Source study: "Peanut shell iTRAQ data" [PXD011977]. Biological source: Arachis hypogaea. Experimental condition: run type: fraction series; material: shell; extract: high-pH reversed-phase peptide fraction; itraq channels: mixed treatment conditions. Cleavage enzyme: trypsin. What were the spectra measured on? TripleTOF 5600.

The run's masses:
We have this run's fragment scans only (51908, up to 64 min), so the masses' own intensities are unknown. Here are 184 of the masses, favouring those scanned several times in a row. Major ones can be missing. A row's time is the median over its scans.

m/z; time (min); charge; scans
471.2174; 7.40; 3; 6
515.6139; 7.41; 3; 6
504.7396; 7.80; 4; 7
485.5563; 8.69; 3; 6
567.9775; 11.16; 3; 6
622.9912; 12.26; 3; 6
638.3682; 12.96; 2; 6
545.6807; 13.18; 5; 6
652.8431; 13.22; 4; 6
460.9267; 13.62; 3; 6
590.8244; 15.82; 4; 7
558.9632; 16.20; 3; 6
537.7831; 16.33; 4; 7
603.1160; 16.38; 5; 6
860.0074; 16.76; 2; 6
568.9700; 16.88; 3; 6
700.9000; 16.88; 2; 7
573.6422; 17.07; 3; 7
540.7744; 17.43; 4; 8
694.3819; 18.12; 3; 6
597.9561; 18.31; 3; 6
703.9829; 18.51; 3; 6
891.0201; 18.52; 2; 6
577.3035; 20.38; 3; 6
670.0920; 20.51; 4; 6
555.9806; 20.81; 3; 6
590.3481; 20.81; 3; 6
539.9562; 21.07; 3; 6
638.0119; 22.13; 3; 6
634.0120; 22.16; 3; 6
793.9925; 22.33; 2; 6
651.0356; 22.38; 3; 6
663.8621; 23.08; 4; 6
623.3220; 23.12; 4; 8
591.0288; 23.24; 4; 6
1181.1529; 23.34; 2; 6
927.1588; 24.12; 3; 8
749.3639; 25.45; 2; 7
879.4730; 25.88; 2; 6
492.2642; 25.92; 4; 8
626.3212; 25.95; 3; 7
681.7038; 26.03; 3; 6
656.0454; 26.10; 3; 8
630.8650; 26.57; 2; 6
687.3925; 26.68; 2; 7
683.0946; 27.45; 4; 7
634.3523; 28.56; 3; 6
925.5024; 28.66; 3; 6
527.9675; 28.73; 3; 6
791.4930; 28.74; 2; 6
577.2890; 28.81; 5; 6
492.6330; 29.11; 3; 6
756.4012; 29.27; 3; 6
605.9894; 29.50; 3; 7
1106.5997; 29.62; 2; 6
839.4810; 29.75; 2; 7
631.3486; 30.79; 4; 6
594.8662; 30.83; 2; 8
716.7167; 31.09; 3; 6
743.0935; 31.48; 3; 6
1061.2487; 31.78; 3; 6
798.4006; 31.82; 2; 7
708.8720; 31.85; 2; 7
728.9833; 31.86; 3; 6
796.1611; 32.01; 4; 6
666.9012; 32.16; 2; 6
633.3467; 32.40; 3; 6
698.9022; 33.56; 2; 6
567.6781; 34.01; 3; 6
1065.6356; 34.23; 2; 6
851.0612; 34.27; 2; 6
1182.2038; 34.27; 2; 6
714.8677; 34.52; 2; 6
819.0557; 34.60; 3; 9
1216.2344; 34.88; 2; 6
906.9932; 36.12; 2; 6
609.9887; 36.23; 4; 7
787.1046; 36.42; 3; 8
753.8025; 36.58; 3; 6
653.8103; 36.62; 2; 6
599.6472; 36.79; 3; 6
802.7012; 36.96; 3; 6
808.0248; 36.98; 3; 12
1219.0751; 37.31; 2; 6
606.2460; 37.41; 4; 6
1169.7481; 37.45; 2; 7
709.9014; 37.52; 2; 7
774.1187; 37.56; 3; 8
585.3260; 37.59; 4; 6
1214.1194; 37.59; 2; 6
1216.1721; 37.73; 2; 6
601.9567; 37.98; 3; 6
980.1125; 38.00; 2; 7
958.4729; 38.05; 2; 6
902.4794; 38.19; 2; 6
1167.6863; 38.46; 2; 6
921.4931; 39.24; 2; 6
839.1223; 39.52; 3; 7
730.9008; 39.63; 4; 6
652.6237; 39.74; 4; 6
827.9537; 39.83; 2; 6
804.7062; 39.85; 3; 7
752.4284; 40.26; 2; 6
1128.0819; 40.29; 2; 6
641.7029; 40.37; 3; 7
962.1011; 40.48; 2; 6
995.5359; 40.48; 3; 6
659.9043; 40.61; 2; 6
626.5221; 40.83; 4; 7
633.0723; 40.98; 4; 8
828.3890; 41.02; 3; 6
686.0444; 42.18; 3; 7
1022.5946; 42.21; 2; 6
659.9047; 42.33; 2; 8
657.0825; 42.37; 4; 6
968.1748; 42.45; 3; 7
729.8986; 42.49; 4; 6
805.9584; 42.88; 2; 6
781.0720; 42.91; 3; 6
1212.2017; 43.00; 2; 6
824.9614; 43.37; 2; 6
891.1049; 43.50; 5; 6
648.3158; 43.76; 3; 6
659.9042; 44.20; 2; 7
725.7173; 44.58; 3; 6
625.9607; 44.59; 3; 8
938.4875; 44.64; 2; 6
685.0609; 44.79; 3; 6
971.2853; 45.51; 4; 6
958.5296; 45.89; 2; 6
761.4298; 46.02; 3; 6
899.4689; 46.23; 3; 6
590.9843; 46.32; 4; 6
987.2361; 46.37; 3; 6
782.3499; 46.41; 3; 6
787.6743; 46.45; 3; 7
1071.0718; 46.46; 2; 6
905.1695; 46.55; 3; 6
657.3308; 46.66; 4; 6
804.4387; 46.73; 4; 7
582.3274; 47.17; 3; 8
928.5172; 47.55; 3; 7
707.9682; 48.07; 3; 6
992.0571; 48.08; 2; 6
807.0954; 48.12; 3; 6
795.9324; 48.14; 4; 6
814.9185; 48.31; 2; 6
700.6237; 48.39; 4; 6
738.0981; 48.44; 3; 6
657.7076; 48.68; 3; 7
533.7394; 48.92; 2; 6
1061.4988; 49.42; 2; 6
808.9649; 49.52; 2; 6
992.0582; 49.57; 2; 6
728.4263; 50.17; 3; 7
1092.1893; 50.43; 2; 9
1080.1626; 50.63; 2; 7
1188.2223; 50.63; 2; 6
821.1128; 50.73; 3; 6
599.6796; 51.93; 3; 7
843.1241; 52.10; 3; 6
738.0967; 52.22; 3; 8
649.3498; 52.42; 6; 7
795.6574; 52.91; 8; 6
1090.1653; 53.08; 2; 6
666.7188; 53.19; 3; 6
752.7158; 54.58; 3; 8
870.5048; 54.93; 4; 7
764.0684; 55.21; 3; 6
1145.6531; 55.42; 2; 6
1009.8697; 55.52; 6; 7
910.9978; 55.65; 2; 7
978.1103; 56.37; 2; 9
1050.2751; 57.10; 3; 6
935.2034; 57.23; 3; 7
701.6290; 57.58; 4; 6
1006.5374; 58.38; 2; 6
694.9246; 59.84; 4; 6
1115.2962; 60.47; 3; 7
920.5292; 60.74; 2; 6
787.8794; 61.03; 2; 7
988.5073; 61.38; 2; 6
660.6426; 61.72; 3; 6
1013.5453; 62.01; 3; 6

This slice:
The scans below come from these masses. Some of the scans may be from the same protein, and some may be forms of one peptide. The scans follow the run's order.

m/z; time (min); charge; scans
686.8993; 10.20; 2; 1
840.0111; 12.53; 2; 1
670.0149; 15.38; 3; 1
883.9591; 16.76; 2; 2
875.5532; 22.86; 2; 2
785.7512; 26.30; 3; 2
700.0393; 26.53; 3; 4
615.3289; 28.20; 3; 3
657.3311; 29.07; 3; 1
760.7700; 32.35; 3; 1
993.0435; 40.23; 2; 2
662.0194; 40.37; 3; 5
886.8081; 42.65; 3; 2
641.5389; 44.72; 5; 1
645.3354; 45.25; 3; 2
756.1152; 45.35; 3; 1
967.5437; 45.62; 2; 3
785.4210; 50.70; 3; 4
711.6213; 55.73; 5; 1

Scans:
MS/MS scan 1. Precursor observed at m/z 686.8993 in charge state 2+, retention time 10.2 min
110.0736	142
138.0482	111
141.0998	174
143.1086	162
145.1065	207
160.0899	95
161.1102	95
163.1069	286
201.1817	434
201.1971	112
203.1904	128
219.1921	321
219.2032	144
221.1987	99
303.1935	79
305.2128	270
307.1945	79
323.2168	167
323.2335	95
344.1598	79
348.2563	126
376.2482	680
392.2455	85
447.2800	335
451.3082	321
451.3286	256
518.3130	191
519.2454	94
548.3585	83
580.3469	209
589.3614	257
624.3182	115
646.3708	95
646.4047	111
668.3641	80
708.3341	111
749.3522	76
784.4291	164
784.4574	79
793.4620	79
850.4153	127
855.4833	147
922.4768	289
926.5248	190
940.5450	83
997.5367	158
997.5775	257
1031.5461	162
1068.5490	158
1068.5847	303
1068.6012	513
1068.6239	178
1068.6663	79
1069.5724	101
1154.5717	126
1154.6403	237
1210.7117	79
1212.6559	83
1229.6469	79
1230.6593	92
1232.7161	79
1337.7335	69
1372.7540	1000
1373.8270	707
Call: (itraq8)-AAAAGFEK(itraq8) (prob. 0.99)
Source protein: Photosystem II D2 protein (DS421_19g655850, A0A6B9V8M8)
Fragment assignments: 305.2128 is intact tag, 348.2563 is a1, 376.2482 is b1, 447.2800 is b2, 589.3614 is b4, 646.3708 is b5, 784.4574 is y4, 793.4620 is b6, 855.4833 is y5, 922.4768 is b7, 926.5248 is y6, 997.5775 is y7

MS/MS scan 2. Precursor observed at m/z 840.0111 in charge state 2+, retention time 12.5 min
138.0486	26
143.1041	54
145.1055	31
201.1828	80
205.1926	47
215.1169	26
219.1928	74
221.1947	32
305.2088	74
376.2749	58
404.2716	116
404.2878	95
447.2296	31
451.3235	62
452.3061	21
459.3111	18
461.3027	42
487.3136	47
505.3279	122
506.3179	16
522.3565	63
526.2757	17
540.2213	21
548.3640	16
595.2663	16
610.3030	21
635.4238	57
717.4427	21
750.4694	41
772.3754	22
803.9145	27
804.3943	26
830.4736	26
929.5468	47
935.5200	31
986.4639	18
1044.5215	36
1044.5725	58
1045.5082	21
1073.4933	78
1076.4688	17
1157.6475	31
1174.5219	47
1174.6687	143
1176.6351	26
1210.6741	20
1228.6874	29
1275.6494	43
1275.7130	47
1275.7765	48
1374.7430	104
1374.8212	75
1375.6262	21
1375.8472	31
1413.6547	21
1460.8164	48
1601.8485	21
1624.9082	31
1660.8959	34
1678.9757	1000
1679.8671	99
Call: (itraq8)-VTPNNVDIAK(itraq8) (prob. 0.99)
Source protein: Proteasome subunit alpha type (DS421_19g670910, A0A6B9VCC4)
Fragment assignments: 404.2878 is b1, 451.3235 is y1, 487.3136 is b2-H2O, 505.3279 is b2, 522.3565 is y2, 750.4694 is y4, 830.4736 is b5, 929.5468 is b6, 1044.5725 is b7, 1157.6475 is b8, 1174.6687 is y8, 1210.6741 is b9-H2O, 1228.6874 is b9, 1275.7130 is y9

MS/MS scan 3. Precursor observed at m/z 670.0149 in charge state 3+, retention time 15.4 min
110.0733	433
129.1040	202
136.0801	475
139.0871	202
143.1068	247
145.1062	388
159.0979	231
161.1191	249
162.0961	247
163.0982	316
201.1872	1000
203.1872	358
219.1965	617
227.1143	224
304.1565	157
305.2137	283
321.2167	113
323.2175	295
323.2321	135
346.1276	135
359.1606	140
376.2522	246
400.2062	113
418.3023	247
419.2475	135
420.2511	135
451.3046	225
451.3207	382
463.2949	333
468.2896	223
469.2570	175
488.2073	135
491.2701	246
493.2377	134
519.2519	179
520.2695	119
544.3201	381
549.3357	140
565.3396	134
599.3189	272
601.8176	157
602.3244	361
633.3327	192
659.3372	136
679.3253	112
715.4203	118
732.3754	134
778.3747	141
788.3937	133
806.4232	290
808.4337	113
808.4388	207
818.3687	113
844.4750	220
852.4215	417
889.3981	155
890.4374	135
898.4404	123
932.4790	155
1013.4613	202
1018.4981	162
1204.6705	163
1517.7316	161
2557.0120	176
Call: (itraq8)-WISDSRDEYTK(itraq8) (prob. 0.90)
Source protein: Succinate dehydrogenase [ubiquinone] iron-sulfur subunit, mitochondrial (Ahy_B06g084911, A0A444YT04)
Fragment assignments: 305.2137 is intact tag, 451.3207 is y1, 463.2949 is a1, 601.8176 is y7^2, 659.3372 is y8^2, 715.4203 is y3, 806.4232 is b4, 844.4750 is y4

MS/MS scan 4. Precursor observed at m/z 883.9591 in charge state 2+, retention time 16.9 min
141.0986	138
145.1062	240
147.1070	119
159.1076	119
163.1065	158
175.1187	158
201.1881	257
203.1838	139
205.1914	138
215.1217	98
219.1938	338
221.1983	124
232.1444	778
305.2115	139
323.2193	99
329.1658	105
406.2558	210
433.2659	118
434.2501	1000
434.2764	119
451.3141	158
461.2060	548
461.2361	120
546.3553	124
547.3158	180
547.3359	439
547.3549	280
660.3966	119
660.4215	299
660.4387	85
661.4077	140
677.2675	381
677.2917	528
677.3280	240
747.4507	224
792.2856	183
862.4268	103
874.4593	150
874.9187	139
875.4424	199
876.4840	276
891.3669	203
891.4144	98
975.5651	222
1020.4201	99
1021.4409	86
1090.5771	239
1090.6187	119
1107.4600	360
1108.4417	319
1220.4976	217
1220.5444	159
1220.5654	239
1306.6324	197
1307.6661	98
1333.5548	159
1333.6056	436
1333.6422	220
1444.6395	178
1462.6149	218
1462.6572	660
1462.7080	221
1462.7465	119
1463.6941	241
Call: (itraq8)-EIISEVDTDNDGR (prob. 0.99)
Source protein: non-specific serine/threonine protein kinase (Ahy_B07g088672, A0A444YF72)
Fragment assignments: 175.1187 is y1, 232.1444 is y2, 305.2115 is intact tag, 406.2558 is a1, 434.2501 is b1, 461.2060 is y4, 547.3359 is b2, 660.4215 is b3, 677.2917 is y6, 747.4507 is b4, 874.9187 is p-H2O^2, 875.4424 is p-NH3^2, 876.4840 is b5, 891.3669 is y8, 975.5651 is b6, 1020.4201 is y9, 1090.5771 is b7, 1107.4600 is y10, 1220.5444 is y11, 1333.6056 is y12

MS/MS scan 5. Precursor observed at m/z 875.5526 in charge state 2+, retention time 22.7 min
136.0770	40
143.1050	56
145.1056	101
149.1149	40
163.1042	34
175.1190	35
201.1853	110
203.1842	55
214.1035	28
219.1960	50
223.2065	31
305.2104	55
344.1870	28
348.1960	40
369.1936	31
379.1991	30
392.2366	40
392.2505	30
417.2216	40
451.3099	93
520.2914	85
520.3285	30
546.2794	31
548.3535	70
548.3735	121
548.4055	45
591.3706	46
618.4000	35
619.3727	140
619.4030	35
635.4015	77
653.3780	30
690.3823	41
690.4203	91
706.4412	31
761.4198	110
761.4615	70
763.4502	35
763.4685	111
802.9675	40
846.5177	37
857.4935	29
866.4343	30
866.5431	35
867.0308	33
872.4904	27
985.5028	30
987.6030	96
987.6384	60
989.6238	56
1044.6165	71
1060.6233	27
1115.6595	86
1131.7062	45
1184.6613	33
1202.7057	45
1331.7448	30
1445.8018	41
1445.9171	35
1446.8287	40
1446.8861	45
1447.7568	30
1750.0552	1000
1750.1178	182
Call: (itraq8)-SQVAALIGASPK(itraq8) (prob. 0.99)
Source protein: Aminotransferase class V domain-containing protein (Ahy_B05g079754, A0A444ZAT5)
Fragment assignments: 305.2104 is intact tag, 392.2505 is b1, 451.3099 is y1, 548.3735 is y2, 591.3706 is a3, 619.3727 is b3, 635.4015 is y3, 690.4203 is b4, 706.4412 is y4, 763.4685 is y5, 857.4935 is b6-NH3, 866.5431 is p-H2O^2, 867.0308 is p-NH3^2, 987.6030 is b7, 989.6238 is y7, 1044.6165 is b8, 1115.6595 is b9, 1131.7062 is y9, 1202.7057 is b10

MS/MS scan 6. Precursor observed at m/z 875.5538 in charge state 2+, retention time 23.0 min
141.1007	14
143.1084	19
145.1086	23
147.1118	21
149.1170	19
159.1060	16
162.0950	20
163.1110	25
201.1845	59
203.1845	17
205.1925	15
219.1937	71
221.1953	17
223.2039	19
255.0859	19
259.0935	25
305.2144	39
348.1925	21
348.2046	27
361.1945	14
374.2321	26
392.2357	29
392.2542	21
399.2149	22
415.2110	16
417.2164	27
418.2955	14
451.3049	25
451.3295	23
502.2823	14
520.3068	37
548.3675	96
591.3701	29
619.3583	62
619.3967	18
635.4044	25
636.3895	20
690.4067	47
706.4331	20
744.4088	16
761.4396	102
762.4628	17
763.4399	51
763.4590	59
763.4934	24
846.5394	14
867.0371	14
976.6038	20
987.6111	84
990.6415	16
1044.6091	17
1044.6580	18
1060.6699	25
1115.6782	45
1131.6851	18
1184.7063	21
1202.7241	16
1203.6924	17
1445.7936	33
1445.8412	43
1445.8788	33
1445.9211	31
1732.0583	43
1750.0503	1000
The same precursor as scan 5 and at about the same time. The peaks in common include that scan's b7, b9, b10, y2, y3, y4, y5 and y9.
Call: (itraq8)-SQVAALIGASPK(itraq8) (prob. 0.99)
Source protein: Aminotransferase class V domain-containing protein (Ahy_B05g079754, A0A444ZAT5)
Fragment assignments: 305.2144 is intact tag, 520.3068 is b2, 548.3675 is y2, 591.3701 is a3, 635.4044 is y3, 690.4067 is b4, 706.4331 is y4, 744.4088 is b5-NH3, 761.4396 is b5, 763.4590 is y5, 867.0371 is p-NH3^2, 987.6111 is b7, 1060.6699 is y8, 1115.6782 is b9, 1131.6851 is y9, 1184.7063 is b10-H2O, 1202.7241 is b10

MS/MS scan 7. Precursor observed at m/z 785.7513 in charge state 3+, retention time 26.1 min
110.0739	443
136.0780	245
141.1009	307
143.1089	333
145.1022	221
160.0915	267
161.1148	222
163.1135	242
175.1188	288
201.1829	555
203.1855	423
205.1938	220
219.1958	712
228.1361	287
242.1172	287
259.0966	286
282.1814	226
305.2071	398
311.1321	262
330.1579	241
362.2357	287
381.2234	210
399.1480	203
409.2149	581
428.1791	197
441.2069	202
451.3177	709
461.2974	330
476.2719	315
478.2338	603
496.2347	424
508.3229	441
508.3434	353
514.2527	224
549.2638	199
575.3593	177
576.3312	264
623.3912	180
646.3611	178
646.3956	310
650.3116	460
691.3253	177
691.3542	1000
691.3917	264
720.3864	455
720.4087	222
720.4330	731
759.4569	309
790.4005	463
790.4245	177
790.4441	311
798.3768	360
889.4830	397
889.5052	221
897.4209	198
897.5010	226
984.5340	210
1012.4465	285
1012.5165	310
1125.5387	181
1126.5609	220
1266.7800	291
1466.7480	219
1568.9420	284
Call: (itraq8)-GVDDVVINNLDVGVEHSNR (prob. 0.90)
Source protein: NPH3 domain-containing protein (Ahy_A10g050956, A0A445BAZ1)
Fragment assignments: 110.0739 is imm. H, 175.1188 is y1, 362.2357 is b1, 461.2974 is b2, 496.2347 is y4-NH3, 576.3312 is b3, 691.3542 is b4, 790.4245 is b5, 798.3768 is y7, 889.4830 is b6, 1466.7480 is y13

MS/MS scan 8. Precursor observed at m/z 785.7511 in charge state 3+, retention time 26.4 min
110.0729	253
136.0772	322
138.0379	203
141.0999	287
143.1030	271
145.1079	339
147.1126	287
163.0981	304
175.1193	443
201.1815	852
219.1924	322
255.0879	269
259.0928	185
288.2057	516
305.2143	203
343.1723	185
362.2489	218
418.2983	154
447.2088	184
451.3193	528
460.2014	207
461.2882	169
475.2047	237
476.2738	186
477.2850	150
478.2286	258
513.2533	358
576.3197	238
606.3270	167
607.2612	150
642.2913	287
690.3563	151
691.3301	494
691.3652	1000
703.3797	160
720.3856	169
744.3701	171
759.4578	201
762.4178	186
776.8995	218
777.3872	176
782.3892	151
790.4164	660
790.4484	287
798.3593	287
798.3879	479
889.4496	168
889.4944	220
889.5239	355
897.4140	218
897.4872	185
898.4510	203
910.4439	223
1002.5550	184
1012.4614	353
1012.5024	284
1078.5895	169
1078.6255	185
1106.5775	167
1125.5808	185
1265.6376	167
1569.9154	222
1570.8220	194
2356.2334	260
The same precursor as scan 7 and at about the same time. Recurring here: scan 7's b3, b4, b5, b6, y1 and y7.
Call: (itraq8)-GVDDVVINNLDVGVEHSNR (prob. 0.99)
Source protein: NPH3 domain-containing protein (Ahy_A10g050956, A0A445BAZ1)
Fragment assignments: 110.0729 is imm. H, 175.1193 is y1, 305.2143 is intact tag, 513.2533 is y4, 576.3197 is b3, 642.2913 is y5, 691.3652 is b4, 790.4164 is b5, 798.3879 is y7, 889.4944 is b6, 1012.4614 is y9, 1125.5808 is y10

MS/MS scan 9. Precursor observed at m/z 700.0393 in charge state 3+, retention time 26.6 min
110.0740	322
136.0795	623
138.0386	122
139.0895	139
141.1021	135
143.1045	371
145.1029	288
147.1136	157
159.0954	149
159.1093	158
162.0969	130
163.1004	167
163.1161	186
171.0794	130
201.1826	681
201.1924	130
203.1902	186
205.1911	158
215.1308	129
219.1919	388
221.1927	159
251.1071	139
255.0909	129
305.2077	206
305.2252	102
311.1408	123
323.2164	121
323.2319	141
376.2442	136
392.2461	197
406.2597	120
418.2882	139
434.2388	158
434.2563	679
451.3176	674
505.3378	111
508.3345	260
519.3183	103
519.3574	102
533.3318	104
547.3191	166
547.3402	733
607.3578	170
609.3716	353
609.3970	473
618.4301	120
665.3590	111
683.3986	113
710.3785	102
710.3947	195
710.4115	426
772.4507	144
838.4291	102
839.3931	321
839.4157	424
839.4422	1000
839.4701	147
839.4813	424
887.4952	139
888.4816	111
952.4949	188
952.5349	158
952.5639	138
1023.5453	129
Call: (itraq8)-ELYEIASTN(deam)YTGK(itraq8) (prob. 0.50); alternatively (itraq8)-ELYEIASTNYTGK(itraq8) picked at isotope +1 (prob. 0.45)
Deamidation and a 13C precursor both add about 1 Da.
Source protein: GST C-terminal domain-containing protein (Ahy_B04g070758, A0A444ZJ26)
Fragment assignments for the leading candidate: 406.2597 is a1, 434.2563 is b1, 451.3176 is y1, 508.3345 is y2, 547.3402 is b2, 609.3970 is y3, 710.3947 is b3, 772.4507 is y4, 839.4422 is b4, 887.4952 is y5, 952.5349 is b5

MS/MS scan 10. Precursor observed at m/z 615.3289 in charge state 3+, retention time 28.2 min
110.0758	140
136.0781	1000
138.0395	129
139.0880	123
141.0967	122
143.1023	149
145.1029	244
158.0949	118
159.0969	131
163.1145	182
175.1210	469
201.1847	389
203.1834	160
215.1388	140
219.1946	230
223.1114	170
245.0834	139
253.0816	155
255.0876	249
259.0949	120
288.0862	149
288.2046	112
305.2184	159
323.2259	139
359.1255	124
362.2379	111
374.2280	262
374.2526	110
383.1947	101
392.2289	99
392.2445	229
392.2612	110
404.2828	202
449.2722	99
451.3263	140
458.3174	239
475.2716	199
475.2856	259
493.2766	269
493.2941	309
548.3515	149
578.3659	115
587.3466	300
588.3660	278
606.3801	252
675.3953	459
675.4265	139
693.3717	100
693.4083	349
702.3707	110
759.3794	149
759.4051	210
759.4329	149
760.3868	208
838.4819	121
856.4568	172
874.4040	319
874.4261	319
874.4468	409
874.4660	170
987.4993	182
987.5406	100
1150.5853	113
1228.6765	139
Call: (itraq8)-STISYIDGDEGILR picked at isotope +1 (prob. 0.99)
Source protein: Citrate synthase (Ahy_A07g031372, A0A445C3L9)
Fragment assignments: 136.0781 is imm. Y, 158.0949 is y1-NH3, 175.1210 is y1, 215.1388 is internal-TI, 288.2046 is y2, 392.2445 is b1, 458.3174 is y4, 475.2856 is b2-H2O, 493.2941 is b2, 587.3466 is y5, 588.3660 is b3-H2O, 606.3801 is b3, 675.3953 is b4-H2O, 693.4083 is b4, 702.3707 is y6, 759.4051 is y7, 856.4568 is b5, 874.4261 is y8, 987.4993 is y9, 1150.5853 is y10

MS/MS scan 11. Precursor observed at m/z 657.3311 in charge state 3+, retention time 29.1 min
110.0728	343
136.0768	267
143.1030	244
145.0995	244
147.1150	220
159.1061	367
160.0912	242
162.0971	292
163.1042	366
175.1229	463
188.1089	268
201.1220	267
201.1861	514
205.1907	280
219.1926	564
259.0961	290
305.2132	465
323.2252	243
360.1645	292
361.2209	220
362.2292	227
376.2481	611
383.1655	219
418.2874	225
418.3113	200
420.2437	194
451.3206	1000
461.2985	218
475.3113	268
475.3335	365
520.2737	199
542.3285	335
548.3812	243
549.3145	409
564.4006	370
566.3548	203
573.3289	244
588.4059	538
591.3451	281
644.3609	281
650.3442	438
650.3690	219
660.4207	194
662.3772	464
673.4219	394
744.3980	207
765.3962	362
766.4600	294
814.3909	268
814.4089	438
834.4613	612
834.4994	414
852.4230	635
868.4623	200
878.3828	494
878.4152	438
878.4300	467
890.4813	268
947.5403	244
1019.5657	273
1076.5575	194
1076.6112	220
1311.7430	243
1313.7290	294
Call: (itraq8)-AQSAIDEVSDTGAFVR (prob. 0.99)
Source protein: GST C-terminal domain-containing protein (Ahy_B04g070758, A0A444ZJ26)
Fragment assignments: 305.2132 is intact tag, 376.2481 is b1, 549.3145 is y5, 573.3289 is b3-H2O, 591.3451 is b3, 644.3609 is b4-H2O, 650.3690 is y6, 662.3772 is b4, 765.3962 is y7, 852.4230 is y8, 890.4813 is b6

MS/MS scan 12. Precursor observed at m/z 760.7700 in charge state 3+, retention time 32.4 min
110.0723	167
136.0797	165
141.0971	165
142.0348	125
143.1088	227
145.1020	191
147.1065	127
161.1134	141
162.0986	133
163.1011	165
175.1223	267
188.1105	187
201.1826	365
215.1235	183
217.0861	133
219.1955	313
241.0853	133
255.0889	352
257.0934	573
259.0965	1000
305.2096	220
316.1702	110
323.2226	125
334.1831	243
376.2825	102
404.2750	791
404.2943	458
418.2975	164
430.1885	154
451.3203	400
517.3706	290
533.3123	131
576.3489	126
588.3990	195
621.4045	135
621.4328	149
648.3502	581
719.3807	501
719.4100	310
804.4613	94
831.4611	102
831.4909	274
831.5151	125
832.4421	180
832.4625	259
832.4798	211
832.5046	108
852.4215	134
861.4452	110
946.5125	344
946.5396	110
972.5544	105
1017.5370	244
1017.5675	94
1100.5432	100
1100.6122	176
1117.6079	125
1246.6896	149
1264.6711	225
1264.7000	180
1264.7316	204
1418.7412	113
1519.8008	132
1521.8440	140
Call: (itraq8)-VIAENLSEEEIQGLK(itraq8) (prob. 0.98)
Source protein: non-specific serine/threonine protein kinase (Ahy_B07g088672, A0A444YF72)
Fragment assignments: 376.2825 is a1, 404.2750 is b1, 451.3203 is y1, 517.3706 is b2, 588.3990 is b3, 621.4328 is y3, 831.4909 is b5, 1418.7412 is b10

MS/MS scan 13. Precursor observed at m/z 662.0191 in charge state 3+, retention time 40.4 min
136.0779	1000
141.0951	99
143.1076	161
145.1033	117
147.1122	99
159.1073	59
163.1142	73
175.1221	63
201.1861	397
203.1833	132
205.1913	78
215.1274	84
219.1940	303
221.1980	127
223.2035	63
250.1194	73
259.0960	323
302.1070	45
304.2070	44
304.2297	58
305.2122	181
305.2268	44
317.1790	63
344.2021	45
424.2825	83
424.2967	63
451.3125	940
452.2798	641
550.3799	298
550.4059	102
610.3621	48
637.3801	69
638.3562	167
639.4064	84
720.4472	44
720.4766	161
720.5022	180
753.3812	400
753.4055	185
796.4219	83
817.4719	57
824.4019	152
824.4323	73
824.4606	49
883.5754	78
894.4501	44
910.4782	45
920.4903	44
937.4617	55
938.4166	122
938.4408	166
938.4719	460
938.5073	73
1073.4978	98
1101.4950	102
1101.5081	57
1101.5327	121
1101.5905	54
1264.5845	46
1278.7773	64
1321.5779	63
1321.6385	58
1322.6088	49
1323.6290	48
Call: (itraq8)-FWDANYYGLVK(itraq8) (prob. 0.99)
Source protein: Serine-threonine kinase receptor-associated protein (Ahy_A01g000403, A0A444WXJ6)
Fragment assignments: 136.0779 is imm. Y, 305.2122 is intact tag, 424.2825 is a1, 451.3125 is y1, 452.2798 is b1, 550.3799 is y2, 610.3621 is a2, 638.3562 is b2, 720.5022 is y4, 753.3812 is b3, 796.4219 is a4, 824.4323 is b4, 938.4719 is b5, 1101.5327 is b6, 1264.5845 is b7, 1321.6385 is b8

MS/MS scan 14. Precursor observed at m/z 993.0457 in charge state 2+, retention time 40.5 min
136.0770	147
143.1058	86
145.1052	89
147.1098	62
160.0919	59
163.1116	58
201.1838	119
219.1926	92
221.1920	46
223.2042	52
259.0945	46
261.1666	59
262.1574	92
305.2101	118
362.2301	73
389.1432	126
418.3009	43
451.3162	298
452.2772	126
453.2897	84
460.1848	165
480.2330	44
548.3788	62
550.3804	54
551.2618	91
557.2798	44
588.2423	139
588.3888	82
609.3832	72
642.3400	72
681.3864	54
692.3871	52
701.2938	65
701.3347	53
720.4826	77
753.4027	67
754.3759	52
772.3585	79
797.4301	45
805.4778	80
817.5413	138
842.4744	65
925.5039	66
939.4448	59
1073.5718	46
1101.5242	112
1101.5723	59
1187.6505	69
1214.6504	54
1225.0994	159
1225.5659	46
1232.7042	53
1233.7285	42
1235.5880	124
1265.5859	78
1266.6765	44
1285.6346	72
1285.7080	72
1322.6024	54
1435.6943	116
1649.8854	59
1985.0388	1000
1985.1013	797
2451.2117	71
Call: (itraq8)-FWDAN(deam)YYGLVK(itraq8) (prob. 0.35); alternatively (itraq8)-FWDANYYGLVK(itraq8) picked at isotope +1 (prob. 0.05); alternatively another sequence or form (prob. 0.60)
Deamidation and a 13C precursor both add about 1 Da.
Source protein: Serine-threonine kinase receptor-associated protein (Ahy_A01g000403, A0A444WXJ6), if the peptide is right
Fragment assignments for the leading candidate: 136.0770 is imm. Y, 305.2101 is intact tag, 451.3162 is y1, 452.2772 is b1, 550.3804 is y2, 720.4826 is y4, 939.4448 is b5, 1232.7042 is y8, 1265.5859 is b7, 1322.6024 is b8, 1435.6943 is b9

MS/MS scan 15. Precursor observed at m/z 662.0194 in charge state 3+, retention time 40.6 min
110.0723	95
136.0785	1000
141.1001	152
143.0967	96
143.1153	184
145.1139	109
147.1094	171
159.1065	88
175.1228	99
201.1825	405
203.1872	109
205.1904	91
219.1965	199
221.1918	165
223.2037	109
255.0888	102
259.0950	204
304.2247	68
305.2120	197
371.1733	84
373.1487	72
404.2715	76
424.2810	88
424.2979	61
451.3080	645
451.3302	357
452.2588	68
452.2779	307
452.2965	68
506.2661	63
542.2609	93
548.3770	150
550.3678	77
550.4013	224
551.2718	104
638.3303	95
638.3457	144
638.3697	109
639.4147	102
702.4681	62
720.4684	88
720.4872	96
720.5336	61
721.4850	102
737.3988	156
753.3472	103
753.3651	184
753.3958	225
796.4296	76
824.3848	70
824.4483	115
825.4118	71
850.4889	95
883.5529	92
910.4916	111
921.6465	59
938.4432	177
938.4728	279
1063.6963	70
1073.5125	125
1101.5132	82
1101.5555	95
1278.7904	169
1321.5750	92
Same precursor as scan 13 and at about the same time. The peaks in common include scan 13's b1, b2, b3, b5, b6 and y4.
Call: (itraq8)-FWDANYYGLVK(itraq8) (prob. 0.99)
Source protein: Serine-threonine kinase receptor-associated protein (Ahy_A01g000403, A0A444WXJ6)
Fragment assignments: 136.0785 is imm. Y, 305.2120 is intact tag, 373.1487 is internal-WDA, 424.2810 is a1, 452.2779 is b1, 638.3697 is b2, 720.4872 is y4, 753.3958 is b3, 883.5529 is y5, 938.4728 is b5, 1101.5132 is b6

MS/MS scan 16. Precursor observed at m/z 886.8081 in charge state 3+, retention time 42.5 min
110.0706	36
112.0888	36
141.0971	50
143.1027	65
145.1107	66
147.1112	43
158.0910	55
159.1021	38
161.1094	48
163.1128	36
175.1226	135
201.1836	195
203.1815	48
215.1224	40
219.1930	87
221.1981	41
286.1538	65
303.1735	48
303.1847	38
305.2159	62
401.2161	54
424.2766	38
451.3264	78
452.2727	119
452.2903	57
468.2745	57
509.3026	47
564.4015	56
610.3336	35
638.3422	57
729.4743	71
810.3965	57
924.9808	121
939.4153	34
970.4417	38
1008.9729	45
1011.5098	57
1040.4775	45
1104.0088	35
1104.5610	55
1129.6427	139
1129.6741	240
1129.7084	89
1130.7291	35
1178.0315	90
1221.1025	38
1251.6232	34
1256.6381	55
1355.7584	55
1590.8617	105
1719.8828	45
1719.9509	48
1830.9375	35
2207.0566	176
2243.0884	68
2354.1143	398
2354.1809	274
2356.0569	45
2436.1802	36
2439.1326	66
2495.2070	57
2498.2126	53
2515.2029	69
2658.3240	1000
Call: (itraq8)-FGEGDEESMSRPFGVSLLIAGR (prob. 0.99)
Source protein: Proteasome subunit alpha type (DS421_19g670910, A0A6B9VCC4)
Fragment assignments: 158.0910 is y1-NH3, 286.1538 is y3-NH3, 303.1735 is y3, 401.2161 is internal-PFGV, 452.2727 is b1, 509.3026 is b2, 638.3422 is b3, 729.4743 is y7, 810.3965 is b5, 924.9808 is y17^2, 1008.9729 is b16^2, 1129.6741 is y11, 1355.7584 is y13-NH3, 1590.8617 is y15, 1719.9509 is y16, 1830.9375 is y17-H2O, 2207.0566 is y21, 2243.0884 is b18

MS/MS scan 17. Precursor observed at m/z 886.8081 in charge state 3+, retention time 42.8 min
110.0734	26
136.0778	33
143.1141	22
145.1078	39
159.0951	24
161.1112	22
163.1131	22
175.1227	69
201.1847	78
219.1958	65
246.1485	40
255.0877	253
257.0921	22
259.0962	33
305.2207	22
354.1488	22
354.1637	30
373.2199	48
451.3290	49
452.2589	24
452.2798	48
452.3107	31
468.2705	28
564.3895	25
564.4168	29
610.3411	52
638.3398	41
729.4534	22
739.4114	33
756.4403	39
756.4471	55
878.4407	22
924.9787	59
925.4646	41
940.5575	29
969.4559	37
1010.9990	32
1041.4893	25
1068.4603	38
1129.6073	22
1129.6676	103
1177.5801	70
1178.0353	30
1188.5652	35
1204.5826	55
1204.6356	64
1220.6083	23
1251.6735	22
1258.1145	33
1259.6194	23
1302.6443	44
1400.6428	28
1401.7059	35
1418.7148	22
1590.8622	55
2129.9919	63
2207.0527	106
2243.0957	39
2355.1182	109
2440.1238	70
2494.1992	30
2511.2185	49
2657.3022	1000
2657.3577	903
Same precursor as scan 16 and at about the same time. Shared peaks include scan 16's b1, b3, b18, y11, y15, y17^2 and y21.
Call: (itraq8)-FGEGDEESMSRPFGVSLLIAGR (prob. 0.90)
Source protein: Proteasome subunit alpha type (DS421_19g670910, A0A6B9VCC4)
Fragment assignments: 452.2798 is b1, 610.3411 is a3, 638.3398 is b3, 729.4534 is y7, 924.9787 is y17^2, 1010.9990 is y19^2, 1068.4603 is b7, 1129.6676 is y11, 1590.8622 is y15, 2129.9919 is b17, 2207.0527 is y21, 2243.0957 is b18

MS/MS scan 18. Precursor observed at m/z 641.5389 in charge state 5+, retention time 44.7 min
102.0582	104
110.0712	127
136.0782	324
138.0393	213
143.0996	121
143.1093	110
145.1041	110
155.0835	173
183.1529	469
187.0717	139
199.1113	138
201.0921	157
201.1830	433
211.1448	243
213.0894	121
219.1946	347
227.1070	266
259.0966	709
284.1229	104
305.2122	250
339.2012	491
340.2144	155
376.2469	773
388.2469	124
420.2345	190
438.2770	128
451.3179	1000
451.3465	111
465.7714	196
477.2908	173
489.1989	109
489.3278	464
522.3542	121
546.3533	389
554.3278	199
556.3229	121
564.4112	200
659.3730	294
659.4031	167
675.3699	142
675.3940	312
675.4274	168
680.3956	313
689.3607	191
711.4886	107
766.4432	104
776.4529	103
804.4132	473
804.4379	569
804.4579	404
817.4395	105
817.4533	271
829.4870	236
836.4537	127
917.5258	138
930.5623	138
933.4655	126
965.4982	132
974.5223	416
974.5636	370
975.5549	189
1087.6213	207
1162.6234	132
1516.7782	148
Call: LAALADLYVNDAFGTAHRAHASTEGVTK(itraq8) (prob. 0.60); alternatively another sequence or form (prob. 0.40)
Source protein: Phosphoglycerate kinase (Ahy_B08g090730, A0A444Y0K3), if the peptide is right
Fragment assignments: 110.0712 is imm. H, 136.0782 is imm. Y, 305.2122 is intact tag, 451.3179 is y1

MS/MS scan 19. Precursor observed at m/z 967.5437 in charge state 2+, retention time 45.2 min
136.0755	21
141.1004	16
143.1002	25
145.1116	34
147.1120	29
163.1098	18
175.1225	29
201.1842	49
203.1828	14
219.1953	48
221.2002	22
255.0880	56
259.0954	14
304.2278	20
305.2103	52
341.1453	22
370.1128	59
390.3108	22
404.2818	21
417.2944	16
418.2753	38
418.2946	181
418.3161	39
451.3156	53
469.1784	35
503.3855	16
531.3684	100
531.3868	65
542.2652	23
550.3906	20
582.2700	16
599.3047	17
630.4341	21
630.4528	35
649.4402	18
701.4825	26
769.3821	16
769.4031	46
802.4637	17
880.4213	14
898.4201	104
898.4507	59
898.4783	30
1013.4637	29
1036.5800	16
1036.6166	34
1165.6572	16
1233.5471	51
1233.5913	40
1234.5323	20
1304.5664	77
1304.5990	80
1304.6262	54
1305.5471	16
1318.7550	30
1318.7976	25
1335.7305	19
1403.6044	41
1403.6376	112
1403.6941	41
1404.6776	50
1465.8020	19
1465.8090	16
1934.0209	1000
Call: (itraq8)-LIVAGYDEGIGGYFR (prob. 0.99)
Source protein: Uncharacterized protein (Ahy_A01g004182, A0A445EVJ7)
Fragment assignments: 136.0755 is imm. Y, 305.2103 is intact tag, 418.2946 is b1, 503.3855 is a2, 531.3868 is b2, 542.2652 is y4, 582.2700 is y5-NH3, 599.3047 is y5, 630.4528 is b3, 701.4825 is b4, 769.4031 is y7, 880.4213 is y8-H2O, 898.4507 is y8, 1013.4637 is y9, 1036.5800 is b7, 1165.6572 is b8, 1233.5471 is y11, 1304.5990 is y12, 1335.7305 is b10, 1403.6376 is y13, 1934.0209 is p

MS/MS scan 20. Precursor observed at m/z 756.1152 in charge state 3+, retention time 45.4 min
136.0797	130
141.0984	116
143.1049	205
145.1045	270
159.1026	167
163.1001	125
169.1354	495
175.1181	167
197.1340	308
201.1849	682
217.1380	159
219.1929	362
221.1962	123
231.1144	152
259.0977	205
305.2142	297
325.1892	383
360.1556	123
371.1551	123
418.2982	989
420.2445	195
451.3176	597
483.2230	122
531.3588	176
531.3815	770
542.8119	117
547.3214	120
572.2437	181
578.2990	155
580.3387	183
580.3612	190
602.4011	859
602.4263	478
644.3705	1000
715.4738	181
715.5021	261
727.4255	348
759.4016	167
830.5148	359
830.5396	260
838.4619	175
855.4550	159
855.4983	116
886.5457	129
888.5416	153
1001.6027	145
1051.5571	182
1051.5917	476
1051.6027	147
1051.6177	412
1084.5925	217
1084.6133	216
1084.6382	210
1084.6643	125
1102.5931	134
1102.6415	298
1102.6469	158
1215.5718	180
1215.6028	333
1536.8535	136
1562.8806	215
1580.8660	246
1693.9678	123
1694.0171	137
Call: (itraq8)-LLALDGNTLPVQFEK(itraq8) (prob. 0.99)
Source protein: Uncharacterized protein (Ahy_A01g004182, A0A445EVJ7)
Fragment assignments: 305.2142 is intact tag, 325.1892 is internal-PVQ, 418.2982 is b1, 451.3176 is y1, 531.3815 is b2, 580.3612 is y2, 602.4263 is b3, 715.5021 is b4, 727.4255 is y3, 830.5396 is b5, 838.4619 is y4-NH3, 855.4983 is y4, 1001.6027 is b7, 1051.6027 is y6, 1084.6382 is b8-H2O, 1102.6415 is b8
Probably co-isolated: (itraq8)-DGTVELLRPPPTIIPPFDDPTTGLR, 4+, precursor 756.17. Ions: 175.1181 is y1, 547.3214 is y5, 644.3705 is y6, 759.4016 is y7, 1215.6028 is y11

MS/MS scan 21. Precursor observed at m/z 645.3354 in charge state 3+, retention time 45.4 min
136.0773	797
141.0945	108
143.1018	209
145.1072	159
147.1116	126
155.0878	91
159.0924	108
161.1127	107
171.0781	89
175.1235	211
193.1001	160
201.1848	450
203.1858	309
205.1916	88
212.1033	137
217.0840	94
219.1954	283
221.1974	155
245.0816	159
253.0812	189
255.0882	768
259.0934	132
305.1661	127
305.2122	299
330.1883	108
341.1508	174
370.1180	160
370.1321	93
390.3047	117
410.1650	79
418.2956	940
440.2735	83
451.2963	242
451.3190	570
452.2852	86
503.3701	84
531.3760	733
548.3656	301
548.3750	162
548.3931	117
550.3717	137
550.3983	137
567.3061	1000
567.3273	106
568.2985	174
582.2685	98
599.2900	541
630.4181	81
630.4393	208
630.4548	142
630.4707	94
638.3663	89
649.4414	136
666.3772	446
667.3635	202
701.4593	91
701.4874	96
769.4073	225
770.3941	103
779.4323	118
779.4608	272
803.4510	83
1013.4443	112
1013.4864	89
Same neutral mass as scan 19, in a different charge state and at about the same time. Shared peaks include that scan's b1, b2, b3, b4, y5, y7 and y9.
Call: (itraq8)-LIVAGYDEGIGGYFR (prob. 0.99)
Source protein: Uncharacterized protein (Ahy_A01g004182, A0A445EVJ7)
Fragment assignments: 136.0773 is imm. Y, 305.1661 is y2-NH3, 305.2122 is intact tag, 390.3047 is a1, 418.2956 is b1, 531.3760 is b2, 582.2685 is y5-NH3, 599.2900 is y5, 630.4548 is b3, 701.4874 is b4, 769.4073 is y7, 1013.4864 is y9

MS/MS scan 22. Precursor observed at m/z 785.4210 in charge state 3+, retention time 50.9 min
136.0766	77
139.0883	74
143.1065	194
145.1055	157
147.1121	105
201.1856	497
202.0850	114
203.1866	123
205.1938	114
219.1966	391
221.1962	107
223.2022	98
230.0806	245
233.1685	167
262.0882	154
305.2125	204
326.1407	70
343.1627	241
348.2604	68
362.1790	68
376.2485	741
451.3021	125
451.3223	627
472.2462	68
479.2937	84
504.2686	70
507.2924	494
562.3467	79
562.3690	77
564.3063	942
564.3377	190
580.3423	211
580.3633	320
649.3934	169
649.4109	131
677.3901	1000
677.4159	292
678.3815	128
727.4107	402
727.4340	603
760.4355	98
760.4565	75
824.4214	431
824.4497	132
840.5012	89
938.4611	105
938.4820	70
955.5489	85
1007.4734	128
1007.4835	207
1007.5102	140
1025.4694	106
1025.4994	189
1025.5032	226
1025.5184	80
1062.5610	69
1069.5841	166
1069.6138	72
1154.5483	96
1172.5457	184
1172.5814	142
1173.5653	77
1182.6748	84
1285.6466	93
Call: (itraq8)-AMGIM(ox)NSFINDIFEK(itraq8) (prob. 0.99)
Source protein: Histone H2B (Ahy_A01g003225, A0A445ESG0)
Fragment assignments: 262.0882 is internal-M(ox)N, 305.2125 is intact tag, 343.1627 is internal-IND, 348.2604 is a1, 376.2485 is b1, 451.3223 is y1, 479.2937 is a2, 507.2924 is b2, 562.3467 is y2-H2O, 564.3063 is b3, 580.3633 is y2, 677.3901 is b4, 727.4340 is y3, 760.4355 is b5-CH4SO, 824.4214 is b5, 840.5012 is y4, 938.4820 is b6, 955.5489 is y5, 1007.4835 is b7-H2O, 1025.5032 is b7, 1069.5841 is y6, 1154.5483 is b8-H2O, 1172.5814 is b8, 1182.6748 is y7, 1285.6466 is b9

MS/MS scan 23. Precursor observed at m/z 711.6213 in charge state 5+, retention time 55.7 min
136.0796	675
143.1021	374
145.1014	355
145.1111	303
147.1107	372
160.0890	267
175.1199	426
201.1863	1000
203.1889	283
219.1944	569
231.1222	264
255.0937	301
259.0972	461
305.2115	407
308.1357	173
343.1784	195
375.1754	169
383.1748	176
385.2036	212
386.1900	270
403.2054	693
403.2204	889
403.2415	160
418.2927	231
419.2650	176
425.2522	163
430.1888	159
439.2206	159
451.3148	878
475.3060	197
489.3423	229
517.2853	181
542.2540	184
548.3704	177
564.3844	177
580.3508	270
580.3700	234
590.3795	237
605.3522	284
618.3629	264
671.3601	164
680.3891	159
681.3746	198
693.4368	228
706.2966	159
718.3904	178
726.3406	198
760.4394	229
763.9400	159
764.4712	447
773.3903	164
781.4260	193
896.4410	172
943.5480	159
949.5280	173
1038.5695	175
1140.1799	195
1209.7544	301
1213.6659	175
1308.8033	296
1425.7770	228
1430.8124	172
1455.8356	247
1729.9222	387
Call: (itraq8)-K(itraq8)LTEEVFAITGRDPLIEVAVALEK(itraq8) (prob. 0.80); alternatively (itraq8)-LK(itraq8)TEEVFAITGRDPLIEVAVALEK(itraq8) (prob. 0.05)
The order of two neighbouring residues is in doubt.
Source protein: Citrate synthase (Ahy_A07g031372, A0A445C3L9), if the peptide is right
Fragment assignments for the leading candidate: 305.2115 is intact tag, 451.3148 is y1, 580.3700 is y2, 605.3522 is y14^3, 693.4368 is y3, 760.4394 is b15^3, 763.9400 is b8^2, 764.4712 is y4, 949.5280 is y15-NH3^2, 1140.1799 is b15^2, 1308.8033 is b6, 1455.8356 is b7

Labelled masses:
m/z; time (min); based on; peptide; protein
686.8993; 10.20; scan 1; (itraq8)-AAAAGFEK(itraq8); Photosystem II D2 protein (A0A6B9V8M8)
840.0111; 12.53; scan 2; (itraq8)-VTPNNVDIAK(itraq8); Proteasome subunit alpha type (A0A6B9VCC4)
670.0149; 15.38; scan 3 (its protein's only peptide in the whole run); (itraq8)-WISDSRDEYTK(itraq8); Succinate dehydrogenase [ubiquinone] iron-sulfur subunit, mitochondrial (A0A444YT04) (rests on one peptide)
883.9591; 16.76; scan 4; (itraq8)-EIISEVDTDNDGR; non-specific serine/threonine protein kinase (A0A444YF72)
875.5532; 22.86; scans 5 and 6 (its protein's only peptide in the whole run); (itraq8)-SQVAALIGASPK(itraq8); Aminotransferase class V domain-containing protein (A0A444ZAT5) (rests on one peptide)
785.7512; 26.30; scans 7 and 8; (itraq8)-GVDDVVINNLDVGVEHSNR; NPH3 domain-containing protein (A0A445BAZ1)
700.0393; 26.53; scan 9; (itraq8)-ELYEIASTN(deam)YTGK(itraq8) (uncertain); GST C-terminal domain-containing protein (A0A444ZJ26)
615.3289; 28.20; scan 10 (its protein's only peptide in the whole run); (itraq8)-STISYIDGDEGILR picked at isotope +1; Citrate synthase (A0A445C3L9) (rests on one peptide)
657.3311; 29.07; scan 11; (itraq8)-AQSAIDEVSDTGAFVR; GST C-terminal domain-containing protein (A0A444ZJ26)
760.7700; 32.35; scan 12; (itraq8)-VIAENLSEEEIQGLK(itraq8); non-specific serine/threonine protein kinase (A0A444YF72)
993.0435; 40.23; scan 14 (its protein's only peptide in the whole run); (itraq8)-FWDAN(deam)YYGLVK(itraq8) (only a guess); Serine-threonine kinase receptor-associated protein (A0A444WXJ6), if the peptide is right (rests on one peptide)
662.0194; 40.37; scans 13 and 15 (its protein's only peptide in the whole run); (itraq8)-FWDANYYGLVK(itraq8); Serine-threonine kinase receptor-associated protein (A0A444WXJ6) (rests on one peptide)
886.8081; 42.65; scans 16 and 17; (itraq8)-FGEGDEESMSRPFGVSLLIAGR; Proteasome subunit alpha type (A0A6B9VCC4)
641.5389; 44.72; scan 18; LAALADLYVNDAFGTAHRAHASTEGVTK(itraq8) (uncertain); Phosphoglycerate kinase (A0A444Y0K3), if the peptide is right
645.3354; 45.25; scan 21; (itraq8)-LIVAGYDEGIGGYFR; Uncharacterized protein (A0A445EVJ7)
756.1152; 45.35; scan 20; (itraq8)-LLALDGNTLPVQFEK(itraq8); Uncharacterized protein (A0A445EVJ7)
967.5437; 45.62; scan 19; (itraq8)-LIVAGYDEGIGGYFR; Uncharacterized protein (A0A445EVJ7)
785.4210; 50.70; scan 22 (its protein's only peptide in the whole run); (itraq8)-AMGIM(ox)NSFINDIFEK(itraq8); Histone H2B (A0A445ESG0) (rests on one peptide)
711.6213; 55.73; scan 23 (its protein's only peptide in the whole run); (itraq8)-K(itraq8)LTEEVFAITGRDPLIEVAVALEK(itraq8) (uncertain); Citrate synthase (A0A445C3L9), if the peptide is right (rests on one peptide)

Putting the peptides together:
- Scans 2, 16 and 17: 2 peptides of Proteasome subunit alpha type (DS421_19g670910, A0A6B9VCC4). These scans cover residues 123-144 and 208-217 of its 237 residues.
- Scans 4 and 12: 2 peptides of non-specific serine/threonine protein kinase (Ahy_B07g088672, A0A444YF72). These scans cover residues 400-414 and 540-552 of its 573 residues.
- Scans 9 and 11: 2 peptides of GST C-terminal domain-containing protein (Ahy_B04g070758, A0A444ZJ26). These scans cover residues 2-17 and 114-126 of its 325 residues.
- Scans 19, 20 and 21: 2 peptides of Uncharacterized protein (Ahy_A01g004182, A0A445EVJ7). These scans cover residues 139-153 and 194-208 of its 215 residues.